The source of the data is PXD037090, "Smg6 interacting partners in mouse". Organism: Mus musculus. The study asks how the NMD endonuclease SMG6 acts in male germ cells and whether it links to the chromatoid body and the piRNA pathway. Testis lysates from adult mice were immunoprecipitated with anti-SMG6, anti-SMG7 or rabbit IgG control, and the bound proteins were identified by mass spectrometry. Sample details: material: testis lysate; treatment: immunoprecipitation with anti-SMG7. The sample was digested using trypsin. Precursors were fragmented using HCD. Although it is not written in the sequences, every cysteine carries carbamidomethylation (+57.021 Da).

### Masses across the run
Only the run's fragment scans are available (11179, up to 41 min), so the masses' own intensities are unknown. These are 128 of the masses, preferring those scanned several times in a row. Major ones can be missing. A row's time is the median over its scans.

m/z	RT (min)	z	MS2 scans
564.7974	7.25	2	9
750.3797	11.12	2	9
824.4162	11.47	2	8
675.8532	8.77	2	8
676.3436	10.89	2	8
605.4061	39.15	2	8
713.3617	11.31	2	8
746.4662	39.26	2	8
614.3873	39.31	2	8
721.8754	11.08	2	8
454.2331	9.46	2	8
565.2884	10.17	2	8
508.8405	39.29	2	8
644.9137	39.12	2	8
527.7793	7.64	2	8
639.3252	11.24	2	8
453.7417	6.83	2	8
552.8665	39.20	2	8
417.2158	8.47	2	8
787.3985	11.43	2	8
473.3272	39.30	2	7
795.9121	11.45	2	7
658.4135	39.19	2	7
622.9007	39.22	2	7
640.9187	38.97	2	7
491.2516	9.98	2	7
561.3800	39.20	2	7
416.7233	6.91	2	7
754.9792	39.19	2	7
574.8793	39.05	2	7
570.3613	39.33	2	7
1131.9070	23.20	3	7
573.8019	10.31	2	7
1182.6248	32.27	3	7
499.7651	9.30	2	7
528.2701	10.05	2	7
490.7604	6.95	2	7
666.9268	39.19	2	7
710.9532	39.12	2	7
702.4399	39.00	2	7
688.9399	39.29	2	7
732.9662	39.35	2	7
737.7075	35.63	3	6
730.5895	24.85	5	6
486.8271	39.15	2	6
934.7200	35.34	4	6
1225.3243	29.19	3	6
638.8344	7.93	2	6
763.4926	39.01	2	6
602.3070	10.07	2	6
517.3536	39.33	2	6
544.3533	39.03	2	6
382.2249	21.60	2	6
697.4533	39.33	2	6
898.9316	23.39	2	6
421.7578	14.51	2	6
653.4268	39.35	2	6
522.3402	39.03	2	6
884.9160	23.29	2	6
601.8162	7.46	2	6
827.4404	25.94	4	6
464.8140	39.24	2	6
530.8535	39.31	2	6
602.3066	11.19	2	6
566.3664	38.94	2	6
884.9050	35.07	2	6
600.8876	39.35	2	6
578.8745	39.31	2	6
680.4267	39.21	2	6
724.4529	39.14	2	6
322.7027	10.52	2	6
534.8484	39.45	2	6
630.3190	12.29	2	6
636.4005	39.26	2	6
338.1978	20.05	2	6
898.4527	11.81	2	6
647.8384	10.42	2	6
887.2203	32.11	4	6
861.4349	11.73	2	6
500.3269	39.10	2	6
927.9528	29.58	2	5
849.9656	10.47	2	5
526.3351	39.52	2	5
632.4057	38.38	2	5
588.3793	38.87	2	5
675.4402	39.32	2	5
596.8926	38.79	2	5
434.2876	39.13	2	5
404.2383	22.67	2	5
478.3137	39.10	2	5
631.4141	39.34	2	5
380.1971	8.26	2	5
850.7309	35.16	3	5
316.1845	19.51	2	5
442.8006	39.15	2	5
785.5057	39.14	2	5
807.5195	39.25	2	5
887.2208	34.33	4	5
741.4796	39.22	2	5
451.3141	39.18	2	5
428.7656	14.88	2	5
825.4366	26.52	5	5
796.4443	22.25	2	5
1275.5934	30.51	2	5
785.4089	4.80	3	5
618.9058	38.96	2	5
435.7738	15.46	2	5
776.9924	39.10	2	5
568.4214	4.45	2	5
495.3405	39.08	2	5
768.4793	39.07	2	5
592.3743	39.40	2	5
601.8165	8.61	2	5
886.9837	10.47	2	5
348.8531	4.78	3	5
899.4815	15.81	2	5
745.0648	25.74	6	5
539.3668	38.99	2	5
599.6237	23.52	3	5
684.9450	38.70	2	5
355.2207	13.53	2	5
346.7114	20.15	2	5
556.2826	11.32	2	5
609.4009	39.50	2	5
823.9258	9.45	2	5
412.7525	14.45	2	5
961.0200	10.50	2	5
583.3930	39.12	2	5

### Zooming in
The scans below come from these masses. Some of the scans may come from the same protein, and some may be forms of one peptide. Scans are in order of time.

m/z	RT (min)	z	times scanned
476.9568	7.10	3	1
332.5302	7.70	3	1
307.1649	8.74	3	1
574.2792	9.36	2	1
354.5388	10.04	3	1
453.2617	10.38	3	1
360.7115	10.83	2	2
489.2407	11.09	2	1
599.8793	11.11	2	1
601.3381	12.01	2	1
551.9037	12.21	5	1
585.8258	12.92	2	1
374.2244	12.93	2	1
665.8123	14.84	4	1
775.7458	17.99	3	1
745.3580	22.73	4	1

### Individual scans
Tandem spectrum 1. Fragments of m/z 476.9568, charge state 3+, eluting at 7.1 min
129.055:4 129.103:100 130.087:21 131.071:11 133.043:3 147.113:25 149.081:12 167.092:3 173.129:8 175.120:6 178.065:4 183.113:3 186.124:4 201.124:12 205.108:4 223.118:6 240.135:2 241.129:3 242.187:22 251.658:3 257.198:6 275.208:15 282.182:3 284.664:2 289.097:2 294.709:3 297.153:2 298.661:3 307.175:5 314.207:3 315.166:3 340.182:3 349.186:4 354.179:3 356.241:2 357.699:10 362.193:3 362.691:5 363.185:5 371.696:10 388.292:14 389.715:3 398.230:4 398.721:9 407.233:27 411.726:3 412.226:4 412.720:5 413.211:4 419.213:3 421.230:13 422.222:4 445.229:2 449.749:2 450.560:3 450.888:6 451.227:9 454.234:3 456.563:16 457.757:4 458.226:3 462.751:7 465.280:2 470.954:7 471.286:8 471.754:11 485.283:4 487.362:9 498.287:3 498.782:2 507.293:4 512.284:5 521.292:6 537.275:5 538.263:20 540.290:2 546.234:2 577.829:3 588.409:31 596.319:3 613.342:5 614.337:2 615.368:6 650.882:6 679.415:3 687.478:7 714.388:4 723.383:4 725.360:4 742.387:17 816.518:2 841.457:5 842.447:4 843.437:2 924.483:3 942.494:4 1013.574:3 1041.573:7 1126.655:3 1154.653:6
Best candidate: QSQRLTVLLDKK
Estimated confidence: 85%
Not ruled out: QSQRLTVLDLKK - 5%
Protein: T cell receptor alpha variable 10N (Trav10n, A0A075B622)
Identified fragments, assuming the first: 129.103 y1-18, 130.087 y1-17, 147.113 y1, 257.198 y2-18, 275.208 y2, 298.661 b5-17^2, 307.175 b5^2, 314.207 internal LTV, 349.186 b6-17^2, 357.699 b6^2, 398.230 b7-18^2, 398.721 b7-17^2, 407.233 b7^2, 470.954 precursor-18^3, 471.286 precursor-18^3+i, 485.283 internal SQRL, 577.829 b10^2, 596.319 b5-17, 613.342 b5, 714.388 b6, 816.518 y7, 1126.655 a10, 1154.653 b10

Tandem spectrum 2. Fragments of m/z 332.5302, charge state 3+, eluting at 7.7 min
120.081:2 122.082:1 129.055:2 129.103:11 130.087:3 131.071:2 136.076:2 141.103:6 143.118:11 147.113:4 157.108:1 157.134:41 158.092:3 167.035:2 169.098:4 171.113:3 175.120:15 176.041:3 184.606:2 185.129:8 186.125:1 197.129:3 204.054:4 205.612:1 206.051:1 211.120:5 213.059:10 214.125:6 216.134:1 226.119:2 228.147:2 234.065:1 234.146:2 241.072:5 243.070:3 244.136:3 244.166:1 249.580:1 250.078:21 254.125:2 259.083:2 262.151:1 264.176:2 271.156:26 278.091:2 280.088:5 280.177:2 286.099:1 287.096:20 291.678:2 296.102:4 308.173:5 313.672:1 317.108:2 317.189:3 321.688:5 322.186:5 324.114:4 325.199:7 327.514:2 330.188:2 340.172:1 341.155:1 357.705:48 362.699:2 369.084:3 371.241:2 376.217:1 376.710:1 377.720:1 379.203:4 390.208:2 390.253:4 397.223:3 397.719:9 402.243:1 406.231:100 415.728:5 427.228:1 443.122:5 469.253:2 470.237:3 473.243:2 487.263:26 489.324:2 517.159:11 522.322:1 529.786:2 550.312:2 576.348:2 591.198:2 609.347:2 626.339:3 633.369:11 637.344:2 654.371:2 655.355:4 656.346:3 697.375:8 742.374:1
Best candidate: ALPARPGASR
Estimated confidence: 99%
Protein: Zinc finger SWIM domain-containing protein 8 (Zswim8, Q3UHH1)
Identified fragments: 141.103 internal PA-28, 157.108 y1-18, 157.134 a2, 158.092 y1-17, 169.098 internal PA, 175.120 y1, 185.129 b2, 226.119 internal PGA, 228.147 internal AR, 244.136 y5^2, 262.151 y2, 271.156 y8^3, 313.672 y6-17^2, 322.186 y6^2, 325.199 internal PAR, 357.705 y7^2, 390.208 y4, 397.223 y8-18^2, 397.719 y8-17^2, 406.231 y8^2, 469.253 y5-18, 470.237 y5-17, 487.263 y5, 550.312 internal PARPGA, 626.339 y6-17, 697.375 y7-17

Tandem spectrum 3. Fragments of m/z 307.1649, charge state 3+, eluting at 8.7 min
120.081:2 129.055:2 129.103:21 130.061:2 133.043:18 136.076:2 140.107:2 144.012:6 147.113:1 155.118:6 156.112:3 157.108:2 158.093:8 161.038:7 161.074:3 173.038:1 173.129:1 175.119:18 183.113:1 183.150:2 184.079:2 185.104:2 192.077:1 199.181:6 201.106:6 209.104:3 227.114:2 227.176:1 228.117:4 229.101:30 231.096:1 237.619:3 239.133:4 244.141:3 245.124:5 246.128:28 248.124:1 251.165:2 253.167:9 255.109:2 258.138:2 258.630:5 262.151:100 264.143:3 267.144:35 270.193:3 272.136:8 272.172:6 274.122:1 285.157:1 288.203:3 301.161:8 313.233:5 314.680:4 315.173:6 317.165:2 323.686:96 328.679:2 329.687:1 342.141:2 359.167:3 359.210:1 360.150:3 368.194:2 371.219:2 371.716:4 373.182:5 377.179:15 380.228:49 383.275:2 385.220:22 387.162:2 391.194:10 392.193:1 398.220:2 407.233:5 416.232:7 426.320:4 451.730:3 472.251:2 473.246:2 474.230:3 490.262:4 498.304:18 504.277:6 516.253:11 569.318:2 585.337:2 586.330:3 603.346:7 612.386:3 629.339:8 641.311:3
Best candidate: CLLRDSR
Estimated confidence: 90%
Identified fragments: 133.043 a1, 157.108 y1-18, 158.093 y1-17, 175.119 y1, 199.181 internal LL-28, 227.176 internal LL, 244.141 y2-18, 245.124 y2-17, 246.128 a2, 258.138 y4-18^2, 258.630 y4-17^2, 262.151 y2, 267.144 y4^2, 270.193 internal LR, 272.136 internal RD, 274.122 b2, 301.161 precursor-18^3, 314.680 y5-18^2, 315.173 y5-17^2, 323.686 y5^2, 359.167 y3-18, 359.210 a3, 360.150 y3-17, 371.219 y6-18^2, 371.716 y6-17^2, 377.179 y3, 380.228 y6^2, 383.275 internal LLR, 385.220 internal LRD, 472.251 internal LRDS, 498.304 internal LLRD, 516.253 y4-17, 629.339 y5-17, 641.311 b5-17

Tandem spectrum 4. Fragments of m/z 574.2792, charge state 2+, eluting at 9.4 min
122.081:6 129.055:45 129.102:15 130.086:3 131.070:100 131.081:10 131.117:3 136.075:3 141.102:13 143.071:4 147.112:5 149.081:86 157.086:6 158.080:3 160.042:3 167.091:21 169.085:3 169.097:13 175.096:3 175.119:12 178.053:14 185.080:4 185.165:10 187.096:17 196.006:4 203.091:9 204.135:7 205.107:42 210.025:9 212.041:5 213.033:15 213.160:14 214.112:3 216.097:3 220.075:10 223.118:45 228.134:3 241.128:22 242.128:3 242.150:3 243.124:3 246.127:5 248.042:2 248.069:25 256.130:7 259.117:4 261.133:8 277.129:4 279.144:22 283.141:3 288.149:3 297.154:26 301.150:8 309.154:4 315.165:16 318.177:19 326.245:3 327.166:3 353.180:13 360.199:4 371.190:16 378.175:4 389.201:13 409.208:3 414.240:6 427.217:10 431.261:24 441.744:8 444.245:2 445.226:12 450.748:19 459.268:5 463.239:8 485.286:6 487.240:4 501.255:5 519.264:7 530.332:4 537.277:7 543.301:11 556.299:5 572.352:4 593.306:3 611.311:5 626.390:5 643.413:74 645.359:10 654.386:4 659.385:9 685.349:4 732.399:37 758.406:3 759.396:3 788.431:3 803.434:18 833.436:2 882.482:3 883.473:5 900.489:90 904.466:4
Best candidate: SCPASASLQAR
Estimated confidence: 95%
Protein: IQ domain-containing protein N (Iqcn, A0A1D5RMD1)
Identified fragments: 175.119 y1, 220.075 a2, 248.069 b2, 441.744 y9-18^2, 450.748 y9^2, 732.399 y7, 803.434 y8, 882.482 y9-18, 900.489 y9

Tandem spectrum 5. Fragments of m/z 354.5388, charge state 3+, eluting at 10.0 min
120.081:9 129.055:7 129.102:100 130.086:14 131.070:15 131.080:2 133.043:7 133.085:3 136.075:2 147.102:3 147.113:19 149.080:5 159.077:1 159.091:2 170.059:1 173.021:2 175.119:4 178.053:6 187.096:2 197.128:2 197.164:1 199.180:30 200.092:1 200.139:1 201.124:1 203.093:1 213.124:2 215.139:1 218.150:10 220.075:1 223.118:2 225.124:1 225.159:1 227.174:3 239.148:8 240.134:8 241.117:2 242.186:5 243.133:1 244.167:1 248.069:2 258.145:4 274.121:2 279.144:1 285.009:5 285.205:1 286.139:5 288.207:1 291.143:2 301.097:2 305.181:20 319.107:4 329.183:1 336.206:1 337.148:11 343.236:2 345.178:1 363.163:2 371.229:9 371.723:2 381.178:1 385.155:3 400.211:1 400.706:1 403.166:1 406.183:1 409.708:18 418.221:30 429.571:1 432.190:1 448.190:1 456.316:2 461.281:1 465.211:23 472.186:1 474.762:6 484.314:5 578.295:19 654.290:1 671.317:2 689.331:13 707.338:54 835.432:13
Best candidate: LIKEICSAK
Estimated confidence: 99%
Protein: Prion-like protein doppel (Prnd, Q9QUG3)
Identified fragments: 129.102 y1-18, 130.086 y1-17, 131.080 internal SA-28, 133.043 immonium C(cam), 147.113 y1, 159.077 internal SA, 199.180 a2, 200.139 y2-18, 201.124 y2-17, 215.139 internal EI-28, 218.150 y2, 220.075 internal CS-28, 225.124 internal EI-18, 227.174 b2, 240.134 internal KE-18, 242.186 internal IK, 243.133 internal EI, 248.069 internal CS, 258.145 internal KE, 274.121 internal IC, 301.097 internal CSA-18, 305.181 y3, 319.107 internal CSA, 371.229 internal IKE, 385.155 internal EIC-18, 403.166 internal EIC, 409.708 y7-17^2, 418.221 y7^2, 432.190 internal ICSA, 448.190 y4-17, 456.316 a4, 465.211 y4, 474.762 y8^2, 484.314 b4, 578.295 y5, 689.331 y6-18, 707.338 y6, 835.432 y7

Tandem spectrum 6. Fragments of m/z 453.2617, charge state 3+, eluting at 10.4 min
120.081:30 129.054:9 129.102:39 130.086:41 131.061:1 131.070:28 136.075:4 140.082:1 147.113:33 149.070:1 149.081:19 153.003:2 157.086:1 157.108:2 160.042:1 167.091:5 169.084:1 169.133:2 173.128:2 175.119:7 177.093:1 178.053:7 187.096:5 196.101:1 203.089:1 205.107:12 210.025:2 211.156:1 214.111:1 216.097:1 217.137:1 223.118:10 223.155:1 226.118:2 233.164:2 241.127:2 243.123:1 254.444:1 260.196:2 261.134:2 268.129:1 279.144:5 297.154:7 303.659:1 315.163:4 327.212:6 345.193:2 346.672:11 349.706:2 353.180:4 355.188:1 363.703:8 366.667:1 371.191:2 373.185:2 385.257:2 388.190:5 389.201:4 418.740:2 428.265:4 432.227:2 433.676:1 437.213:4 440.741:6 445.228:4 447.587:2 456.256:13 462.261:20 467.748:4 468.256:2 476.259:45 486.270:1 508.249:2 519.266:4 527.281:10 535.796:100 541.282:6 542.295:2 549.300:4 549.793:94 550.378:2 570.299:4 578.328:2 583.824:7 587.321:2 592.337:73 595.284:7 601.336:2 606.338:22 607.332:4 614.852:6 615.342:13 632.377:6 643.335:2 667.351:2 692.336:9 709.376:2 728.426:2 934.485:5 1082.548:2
Best candidate: RVAENRPGAFIK
Estimated confidence: 99%
Protein: Prion-like protein doppel (Prnd, Q9QUG3)
Identified fragments: 120.081 b2-17^2, 129.102 y1-18, 130.086 y1-17, 147.113 y1, 226.118 internal PGA, 260.196 y2, 327.212 b3, 355.188 b6-17^2, 363.703 b6^2, 373.185 internal PGAF, 432.227 b8-17^2, 440.741 b8^2, 447.587 precursor-17^3, 456.256 b4, 467.748 b9-17^2, 476.259 b9^2, 486.270 internal PGAFI, 541.282 b10-17^2, 549.793 b10^2, 570.299 b5, 592.337 y11-18^2, 601.336 y11^2, 606.338 b11^2, 632.377 y6, 709.376 b6-17, 934.485 b9-17

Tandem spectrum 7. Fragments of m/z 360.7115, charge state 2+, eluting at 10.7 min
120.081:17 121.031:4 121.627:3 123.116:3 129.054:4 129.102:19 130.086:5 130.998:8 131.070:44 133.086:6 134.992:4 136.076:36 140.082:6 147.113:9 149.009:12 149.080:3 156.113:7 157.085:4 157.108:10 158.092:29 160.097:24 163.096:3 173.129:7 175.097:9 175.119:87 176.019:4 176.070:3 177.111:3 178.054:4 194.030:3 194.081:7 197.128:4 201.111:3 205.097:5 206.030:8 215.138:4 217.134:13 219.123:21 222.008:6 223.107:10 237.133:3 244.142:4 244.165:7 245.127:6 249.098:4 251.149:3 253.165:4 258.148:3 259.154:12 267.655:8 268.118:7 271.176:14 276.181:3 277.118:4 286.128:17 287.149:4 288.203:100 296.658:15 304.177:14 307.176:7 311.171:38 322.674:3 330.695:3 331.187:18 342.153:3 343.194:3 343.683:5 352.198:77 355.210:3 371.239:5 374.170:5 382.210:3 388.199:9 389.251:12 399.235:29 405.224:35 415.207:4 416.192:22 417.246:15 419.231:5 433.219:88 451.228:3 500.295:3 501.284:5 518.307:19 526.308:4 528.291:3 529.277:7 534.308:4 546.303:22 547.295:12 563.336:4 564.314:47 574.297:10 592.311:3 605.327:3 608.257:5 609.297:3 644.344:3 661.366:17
Best candidate: KGGGVFR
Estimated confidence: 80%
Not ruled out: something unlisted - 20%
Protein: Queuosine-tRNA galactosyltransferase (B3gntl1, Q3U129), if the peptide is right
Identified fragments: 120.081 immonium F, 157.108 y1-18, 158.092 y1-17, 175.119 y1, 304.177 y2-18, 352.198 precursor-17^2, 371.239 a5, 382.210 b5-17, 399.235 b5, 518.307 a6, 528.291 b6-18, 529.277 b6-17, 546.303 b6

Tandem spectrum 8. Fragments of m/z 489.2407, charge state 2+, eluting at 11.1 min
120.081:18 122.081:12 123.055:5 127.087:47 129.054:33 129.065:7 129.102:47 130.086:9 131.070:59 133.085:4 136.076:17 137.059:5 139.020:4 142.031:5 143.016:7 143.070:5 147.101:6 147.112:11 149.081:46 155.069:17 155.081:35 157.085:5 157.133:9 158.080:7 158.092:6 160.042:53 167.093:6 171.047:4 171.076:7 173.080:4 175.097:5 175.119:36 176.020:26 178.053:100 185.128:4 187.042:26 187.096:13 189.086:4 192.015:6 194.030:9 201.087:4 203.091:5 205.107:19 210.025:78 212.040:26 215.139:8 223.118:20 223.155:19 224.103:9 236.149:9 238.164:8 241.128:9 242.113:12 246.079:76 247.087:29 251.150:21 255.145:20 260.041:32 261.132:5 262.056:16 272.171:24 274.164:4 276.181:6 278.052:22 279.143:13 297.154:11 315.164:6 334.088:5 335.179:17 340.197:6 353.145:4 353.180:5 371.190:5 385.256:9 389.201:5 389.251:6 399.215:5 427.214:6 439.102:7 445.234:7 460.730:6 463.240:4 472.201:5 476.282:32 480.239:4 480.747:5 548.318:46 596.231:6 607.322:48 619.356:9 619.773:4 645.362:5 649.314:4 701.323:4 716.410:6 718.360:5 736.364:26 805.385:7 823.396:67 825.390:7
Best candidate: GPSEMSTIR
Estimated confidence: 99%
Protein: Zinc finger SWIM domain-containing protein 8 (Zswim8, Q3UHH1)
Identified fragments: 127.087 a2, 155.081 b2, 158.092 y1-17, 175.119 y1, 224.103 b3-18, 242.113 b3, 353.145 b4-18, 389.251 y3, 460.730 y8^2, 476.282 y4, 480.239 precursor-18^2, 607.322 y5, 718.360 y6-18, 736.364 y6, 805.385 y7-18, 823.396 y7

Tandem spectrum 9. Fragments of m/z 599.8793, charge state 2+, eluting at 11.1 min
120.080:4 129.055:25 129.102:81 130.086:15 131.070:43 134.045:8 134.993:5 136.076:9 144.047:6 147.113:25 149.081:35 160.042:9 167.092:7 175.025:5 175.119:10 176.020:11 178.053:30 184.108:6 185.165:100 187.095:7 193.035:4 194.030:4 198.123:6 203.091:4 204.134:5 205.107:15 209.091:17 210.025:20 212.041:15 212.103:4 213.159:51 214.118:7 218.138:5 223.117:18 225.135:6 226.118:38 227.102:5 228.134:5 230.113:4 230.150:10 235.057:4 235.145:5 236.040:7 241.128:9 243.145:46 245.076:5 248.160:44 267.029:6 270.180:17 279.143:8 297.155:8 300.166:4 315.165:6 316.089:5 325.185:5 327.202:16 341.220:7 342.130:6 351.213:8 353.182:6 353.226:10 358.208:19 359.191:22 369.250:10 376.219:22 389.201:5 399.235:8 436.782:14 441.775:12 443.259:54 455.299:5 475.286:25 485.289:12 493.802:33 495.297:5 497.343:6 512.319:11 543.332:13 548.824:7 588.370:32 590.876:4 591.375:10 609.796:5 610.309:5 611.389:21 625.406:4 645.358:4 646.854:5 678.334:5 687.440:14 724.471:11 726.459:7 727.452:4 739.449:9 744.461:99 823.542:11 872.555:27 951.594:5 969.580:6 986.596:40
Best candidate: LVNKGVLVQTK
Estimated confidence: 99%
Protein: Histone H1t (H1-6, Q07133)
Identified fragments: 129.102 y1-18, 130.086 y1-17, 147.113 y1, 185.165 a2, 212.103 internal QT-18, 213.159 b2, 214.118 internal VN, 228.134 internal VQ, 230.113 internal QT, 230.150 y2-18, 243.145 internal NK, 248.160 y2, 270.180 internal GVL, 300.166 internal NKG, 327.202 b3, 341.220 internal LVQ, 358.208 y3-18, 359.191 y3-17, 369.250 internal GVLV, 376.219 y3, 399.235 internal VNKG, 436.782 y8^2, 455.299 b4, 475.286 y4, 485.289 y9-17^2, 493.802 y9^2, 495.297 b5-17, 512.319 b5, 543.332 y10^2, 588.370 y5, 590.876 precursor-18^2, 611.389 b6, 687.440 y6, 724.471 b7, 744.461 y7, 823.542 b8, 872.555 y8, 951.594 b9, 969.580 y9-17, 986.596 y9

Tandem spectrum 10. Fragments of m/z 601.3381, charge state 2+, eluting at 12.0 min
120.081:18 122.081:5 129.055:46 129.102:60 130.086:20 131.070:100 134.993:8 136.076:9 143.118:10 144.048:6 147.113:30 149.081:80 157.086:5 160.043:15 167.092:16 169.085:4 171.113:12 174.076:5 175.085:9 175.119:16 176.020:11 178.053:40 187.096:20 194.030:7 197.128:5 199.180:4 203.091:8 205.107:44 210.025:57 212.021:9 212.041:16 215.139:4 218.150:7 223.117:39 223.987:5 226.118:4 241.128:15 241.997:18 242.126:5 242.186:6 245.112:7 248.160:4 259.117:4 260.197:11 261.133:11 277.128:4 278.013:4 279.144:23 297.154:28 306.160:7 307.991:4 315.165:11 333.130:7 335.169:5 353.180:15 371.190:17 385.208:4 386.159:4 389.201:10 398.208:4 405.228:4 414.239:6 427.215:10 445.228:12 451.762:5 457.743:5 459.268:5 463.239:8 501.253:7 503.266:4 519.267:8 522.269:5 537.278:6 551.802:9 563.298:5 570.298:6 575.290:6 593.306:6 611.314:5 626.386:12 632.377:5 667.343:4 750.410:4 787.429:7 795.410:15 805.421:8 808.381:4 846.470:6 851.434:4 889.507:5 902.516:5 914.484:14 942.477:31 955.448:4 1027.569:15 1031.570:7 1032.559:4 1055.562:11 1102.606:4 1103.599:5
Against scan 6, the neutral mass is about 156.10 Da lighter. The peaks in common include scan 6's y1, y2 and y6. Shifted by that mass, divided by the ion's charge: scan 6's b3 to 171.113 (b2 here), b9^2 to 398.208 (b8^2 here).
Best candidate: VAENRPGAFIK
Estimated confidence: 99%
Protein: Prion-like protein doppel (Prnd, Q9QUG3)
Identified fragments: 120.081 immonium F, 129.102 y1-18, 130.086 y1-17, 143.118 a2, 147.113 y1, 171.113 b2, 242.186 y2-18, 260.197 y2, 389.201 b8-18^2, 398.208 b8^2, 451.762 y8^2, 551.802 y10^2, 570.298 b5, 632.377 y6, 795.410 b8, 902.516 y8, 914.484 a9, 942.477 b9, 1027.569 a10, 1031.570 y9, 1055.562 b10, 1102.606 y10

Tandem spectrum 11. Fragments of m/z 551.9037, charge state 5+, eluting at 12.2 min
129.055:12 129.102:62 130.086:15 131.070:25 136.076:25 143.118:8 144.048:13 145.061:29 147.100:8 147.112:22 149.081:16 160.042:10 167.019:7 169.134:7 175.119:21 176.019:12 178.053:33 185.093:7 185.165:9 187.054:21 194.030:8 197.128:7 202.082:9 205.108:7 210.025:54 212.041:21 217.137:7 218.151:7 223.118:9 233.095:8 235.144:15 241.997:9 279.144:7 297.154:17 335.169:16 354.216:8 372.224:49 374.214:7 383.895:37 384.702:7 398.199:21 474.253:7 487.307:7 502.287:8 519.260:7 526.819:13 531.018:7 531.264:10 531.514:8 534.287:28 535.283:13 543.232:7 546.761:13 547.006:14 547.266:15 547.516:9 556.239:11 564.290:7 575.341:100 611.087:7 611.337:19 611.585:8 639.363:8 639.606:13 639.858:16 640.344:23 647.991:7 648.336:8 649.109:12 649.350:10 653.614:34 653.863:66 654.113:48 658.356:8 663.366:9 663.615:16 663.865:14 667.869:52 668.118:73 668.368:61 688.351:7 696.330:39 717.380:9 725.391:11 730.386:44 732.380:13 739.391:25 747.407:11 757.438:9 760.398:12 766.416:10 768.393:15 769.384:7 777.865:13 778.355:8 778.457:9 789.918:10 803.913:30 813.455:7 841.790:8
Best candidate: SGGLEESRPRPLPTEPAVRPKEPGAK
Estimated confidence: 90%
Protein: Zinc finger SWIM domain-containing protein 8 (Zswim8, Q3UHH1)
Identified fragments: 129.102 y1-18, 130.086 y1-17, 145.061 b2, 147.112 y1, 202.082 b3, 218.151 y2, 297.154 b4-18, 354.216 y4-18, 372.224 y4, 383.895 y11^3, 526.819 y10^2, 575.341 y11^2, 639.858 y12^2, 640.344 b12^2, 730.386 b14-18^2, 739.391 b14^2, 803.913 b15^2

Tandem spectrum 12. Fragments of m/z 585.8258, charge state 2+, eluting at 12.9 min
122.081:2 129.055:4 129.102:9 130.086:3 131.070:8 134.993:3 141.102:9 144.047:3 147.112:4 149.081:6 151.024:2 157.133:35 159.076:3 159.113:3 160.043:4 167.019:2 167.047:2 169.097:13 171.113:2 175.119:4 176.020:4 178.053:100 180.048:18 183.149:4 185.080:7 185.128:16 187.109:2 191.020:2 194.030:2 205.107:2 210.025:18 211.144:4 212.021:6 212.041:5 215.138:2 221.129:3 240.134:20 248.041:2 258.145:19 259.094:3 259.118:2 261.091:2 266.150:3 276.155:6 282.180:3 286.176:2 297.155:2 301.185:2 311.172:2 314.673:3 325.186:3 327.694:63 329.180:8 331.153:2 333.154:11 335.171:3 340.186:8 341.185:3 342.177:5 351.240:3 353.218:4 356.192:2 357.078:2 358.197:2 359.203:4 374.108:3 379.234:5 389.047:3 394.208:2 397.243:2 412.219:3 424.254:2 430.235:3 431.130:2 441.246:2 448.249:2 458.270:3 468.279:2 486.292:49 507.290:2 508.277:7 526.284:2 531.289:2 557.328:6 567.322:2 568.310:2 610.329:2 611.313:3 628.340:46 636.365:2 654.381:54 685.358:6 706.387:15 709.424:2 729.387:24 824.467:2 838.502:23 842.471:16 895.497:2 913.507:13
Best candidate: ASVALTPTAPSR
Estimated confidence: 99%
Protein: Protein ITPRID2 (Itprid2, Q922B9)
Identified fragments: 159.076 b2, 175.119 y1, 240.134 b3-18, 258.145 b3, 286.176 internal ALT, 301.185 a4, 311.172 b4-18, 314.673 y6^2, 329.180 b4, 342.177 y3-17, 356.192 y7-18^2, 359.203 y3, 424.254 b5-18, 430.235 y4, 448.249 y9-18^2, 531.289 y5, 610.329 y6-18, 611.313 y6-17, 628.340 y6, 729.387 y7, 824.467 y8-18, 842.471 y8, 895.497 y9-18, 913.507 y9

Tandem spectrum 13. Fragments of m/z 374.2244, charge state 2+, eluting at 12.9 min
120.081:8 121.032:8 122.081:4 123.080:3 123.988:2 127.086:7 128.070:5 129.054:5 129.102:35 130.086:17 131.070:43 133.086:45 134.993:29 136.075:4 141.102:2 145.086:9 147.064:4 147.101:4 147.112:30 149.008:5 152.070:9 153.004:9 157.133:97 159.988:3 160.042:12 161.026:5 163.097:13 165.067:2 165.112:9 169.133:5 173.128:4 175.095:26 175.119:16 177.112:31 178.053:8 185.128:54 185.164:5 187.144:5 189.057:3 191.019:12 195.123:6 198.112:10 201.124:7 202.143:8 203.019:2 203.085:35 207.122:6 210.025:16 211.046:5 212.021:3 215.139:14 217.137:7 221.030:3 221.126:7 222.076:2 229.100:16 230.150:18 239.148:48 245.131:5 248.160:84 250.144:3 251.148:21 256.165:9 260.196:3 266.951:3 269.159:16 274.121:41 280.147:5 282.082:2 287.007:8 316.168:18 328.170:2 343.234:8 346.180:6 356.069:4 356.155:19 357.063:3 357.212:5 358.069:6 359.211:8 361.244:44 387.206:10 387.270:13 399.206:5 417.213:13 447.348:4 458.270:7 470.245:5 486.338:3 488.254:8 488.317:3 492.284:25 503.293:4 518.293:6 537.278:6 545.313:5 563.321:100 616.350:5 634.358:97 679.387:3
Best candidate: LAAMLTK
Estimated confidence: 99%
Protein: IQ domain-containing protein N (Iqcn, A0A1D5RMD1)
Identified fragments: 129.102 y1-18, 130.086 y1-17, 147.112 y1, 157.133 a2, 185.128 b2, 187.144 internal LT-28, 203.085 internal AM, 215.139 internal LT, 217.137 internal ML-28, 230.150 y2-18, 245.131 internal ML, 248.160 y2, 256.165 b3, 274.121 internal AAM, 316.168 internal AML, 328.170 internal MLT-18, 343.234 y3-18, 346.180 internal MLT, 359.211 a4, 361.244 y3, 387.206 b4, 417.213 internal AMLT, 492.284 y4, 545.313 y5-18, 563.321 y5, 616.350 y6-18, 634.358 y6

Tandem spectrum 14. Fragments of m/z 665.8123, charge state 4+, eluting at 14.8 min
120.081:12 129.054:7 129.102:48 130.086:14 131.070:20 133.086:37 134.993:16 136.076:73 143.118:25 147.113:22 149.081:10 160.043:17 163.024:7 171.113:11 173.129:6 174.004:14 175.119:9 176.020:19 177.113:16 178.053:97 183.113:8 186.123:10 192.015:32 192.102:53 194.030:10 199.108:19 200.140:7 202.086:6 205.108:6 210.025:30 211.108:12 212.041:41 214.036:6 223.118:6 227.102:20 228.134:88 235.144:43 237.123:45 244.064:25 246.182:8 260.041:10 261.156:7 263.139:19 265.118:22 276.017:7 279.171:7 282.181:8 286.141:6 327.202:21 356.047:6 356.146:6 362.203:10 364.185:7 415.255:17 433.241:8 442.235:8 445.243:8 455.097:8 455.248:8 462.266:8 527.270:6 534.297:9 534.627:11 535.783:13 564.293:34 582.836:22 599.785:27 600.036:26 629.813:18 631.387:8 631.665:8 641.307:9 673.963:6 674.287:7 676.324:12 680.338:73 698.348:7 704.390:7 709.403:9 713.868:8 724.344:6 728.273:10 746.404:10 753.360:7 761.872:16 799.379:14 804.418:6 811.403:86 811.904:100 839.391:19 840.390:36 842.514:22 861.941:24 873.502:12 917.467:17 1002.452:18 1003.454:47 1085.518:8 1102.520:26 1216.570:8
Best candidate: YTPEEEQDLEKQGTEHDGQSLVK
Estimated confidence: 90%
Protein: Protein ITPRID2 (Itprid2, Q922B9)
Identified fragments: 129.102 y1-18, 130.086 y1-17, 136.076 immonium Y, 147.113 y1, 237.123 a2, 246.182 y2, 265.118 b2, 279.171 y5-17^2, 442.235 y8^2, 599.785 y21^4, 600.036 y21^4+i, 641.307 y12-17^2, 713.868 y13^2, 746.404 y7, 799.379 y21^3, 1085.518 y19^2

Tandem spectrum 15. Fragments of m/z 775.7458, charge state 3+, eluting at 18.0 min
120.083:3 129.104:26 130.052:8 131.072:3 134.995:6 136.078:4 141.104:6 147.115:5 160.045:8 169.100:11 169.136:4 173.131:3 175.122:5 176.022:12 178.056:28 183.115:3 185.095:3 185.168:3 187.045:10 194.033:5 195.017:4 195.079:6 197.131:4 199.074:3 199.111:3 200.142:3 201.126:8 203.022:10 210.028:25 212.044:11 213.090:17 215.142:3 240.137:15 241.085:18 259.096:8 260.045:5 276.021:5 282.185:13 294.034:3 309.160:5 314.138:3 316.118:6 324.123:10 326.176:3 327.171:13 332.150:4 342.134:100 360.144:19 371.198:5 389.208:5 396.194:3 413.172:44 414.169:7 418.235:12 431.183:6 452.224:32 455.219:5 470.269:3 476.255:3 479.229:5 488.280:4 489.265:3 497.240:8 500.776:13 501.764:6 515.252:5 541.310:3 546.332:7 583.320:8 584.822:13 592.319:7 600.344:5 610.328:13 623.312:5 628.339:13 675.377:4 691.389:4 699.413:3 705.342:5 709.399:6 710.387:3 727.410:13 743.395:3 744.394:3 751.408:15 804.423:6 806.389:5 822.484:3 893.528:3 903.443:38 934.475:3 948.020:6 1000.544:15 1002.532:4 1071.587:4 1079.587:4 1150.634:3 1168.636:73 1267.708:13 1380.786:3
Best candidate: (+42.01)-SETAPAASSTLVPAPVEEKPSSK
Estimated confidence: 90%
Protein: a variant or close relative of Histone H1t (H1-6, Q07133)
Identified fragments: 129.104 y1-18, 130.052 b1, 147.115 y1, 240.137 internal APA, 241.085 b2-18, 259.096 b2, 326.176 internal PVE, 327.171 internal PAAS, 332.150 a3, 342.134 b3-18, 360.144 b3, 389.208 internal SSTL, 413.172 b4-18, 418.235 y4, 431.183 b4, 455.219 internal PVEE, 500.776 y9^2, 515.252 internal PAASST, 546.332 y5, 583.320 internal PVEEK, 584.822 y11^2, 623.312 internal PAPVEE, 675.377 y6, 804.423 y7, 948.020 y19^2, 1000.544 y9, 1071.587 y10, 1150.634 y11-18, 1168.636 y11, 1267.708 y12, 1380.786 y13

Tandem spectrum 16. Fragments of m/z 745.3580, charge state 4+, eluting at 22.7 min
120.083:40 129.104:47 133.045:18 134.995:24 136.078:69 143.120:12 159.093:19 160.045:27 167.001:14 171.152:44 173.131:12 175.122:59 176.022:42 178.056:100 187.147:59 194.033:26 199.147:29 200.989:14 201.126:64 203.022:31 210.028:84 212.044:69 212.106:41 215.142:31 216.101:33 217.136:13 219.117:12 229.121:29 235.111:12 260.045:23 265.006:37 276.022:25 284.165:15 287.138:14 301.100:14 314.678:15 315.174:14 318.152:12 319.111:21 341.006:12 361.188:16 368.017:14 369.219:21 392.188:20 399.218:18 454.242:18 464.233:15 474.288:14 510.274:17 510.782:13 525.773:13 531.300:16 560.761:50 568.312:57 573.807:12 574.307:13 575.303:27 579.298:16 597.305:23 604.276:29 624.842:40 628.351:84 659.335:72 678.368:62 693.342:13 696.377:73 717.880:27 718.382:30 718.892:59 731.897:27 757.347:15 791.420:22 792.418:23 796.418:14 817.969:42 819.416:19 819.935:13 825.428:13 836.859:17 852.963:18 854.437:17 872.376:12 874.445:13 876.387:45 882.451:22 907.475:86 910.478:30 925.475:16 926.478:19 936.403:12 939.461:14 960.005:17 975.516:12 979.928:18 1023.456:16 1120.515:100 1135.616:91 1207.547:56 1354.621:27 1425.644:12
Best candidate: TLSAHSVPNISGAACSAFSPFGCPYSHR
Estimated confidence: 90%
Protein: Protein ITPRID2 (Itprid2, Q922B9)
Identified fragments: 120.083 immonium F, 133.045 immonium C(cam), 136.078 immonium Y, 175.122 y1, 187.147 a2, 215.142 b2, 216.101 internal SGA, 284.165 b3-18, 287.138 internal SGAA, 301.100 internal ACS-18, 319.111 internal ACS, 399.218 y3, 454.242 b9^2, 510.274 b5, 510.782 b10^2, 560.761 y9^2, 573.807 b12-18^2, 574.307 b12-17^2, 579.298 b6-18, 597.305 b6, 604.276 y10^2, 659.335 y5, 678.368 b7-18, 696.377 b7, 836.859 y14^2, 872.376 y15^2, 876.387 y7, 907.475 b9, 936.403 y17^2, 979.928 y18^2, 1023.456 y8, 1120.515 y9, 1207.547 y10, 1354.621 y11, 1425.644 y12

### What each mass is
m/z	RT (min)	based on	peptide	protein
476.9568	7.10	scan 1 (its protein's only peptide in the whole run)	QSQRLTVLLDKK	Trav10n (rests on one peptide)
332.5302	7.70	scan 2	ALPARPGASR	Zswim8
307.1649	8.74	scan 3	CLLRDSR	-
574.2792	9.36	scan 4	SCPASASLQAR	Iqcn
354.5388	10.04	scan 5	LIKEICSAK	Prnd
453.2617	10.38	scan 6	RVAENRPGAFIK	Prnd
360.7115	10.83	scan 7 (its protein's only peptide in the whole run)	KGGGVFR (uncertain)	B3gntl1, if the peptide is right (rests on one peptide)
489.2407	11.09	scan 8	GPSEMSTIR	Zswim8
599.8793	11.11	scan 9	LVNKGVLVQTK	H1-6
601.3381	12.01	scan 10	VAENRPGAFIK	Prnd
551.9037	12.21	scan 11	SGGLEESRPRPLPTEPAVRPKEPGAK	Zswim8
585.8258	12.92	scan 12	ASVALTPTAPSR	Itprid2
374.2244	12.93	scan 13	LAAMLTK	Iqcn
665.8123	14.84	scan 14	YTPEEEQDLEKQGTEHDGQSLVK	Itprid2
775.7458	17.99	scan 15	(+42.01)-SETAPAASSTLVPAPVEEKPSSK	a variant or close relative of H1-6
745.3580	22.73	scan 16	TLSAHSVPNISGAACSAFSPFGCPYSHR	Itprid2

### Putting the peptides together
- Scans 2, 8 and 11: 3 peptides of Zinc finger SWIM domain-containing protein 8 (Zswim8, Q3UHH1). These scans cover residues 511-546 and 892-900 of its 1832 residues.
- Scans 4 and 13: 2 peptides of IQ domain-containing protein N (Iqcn, A0A1D5RMD1). These scans cover residues 444-450 and 709-719 of its 1437 residues.
- Scans 5, 6 and 10: 3 peptides of Prion-like protein doppel (Prnd, Q9QUG3). These scans cover residues 51-62 and 138-146 of its 179 residues.
- Scans 9 and 15: 2 peptides of Histone H1t (H1-6, Q07133) or of its close relatives.
- Scans 12, 14 and 16: 3 peptides of Protein ITPRID2 (Itprid2, Q922B9). These scans cover residues 774-796, 861-888 and 1144-1155 of its 1252 residues.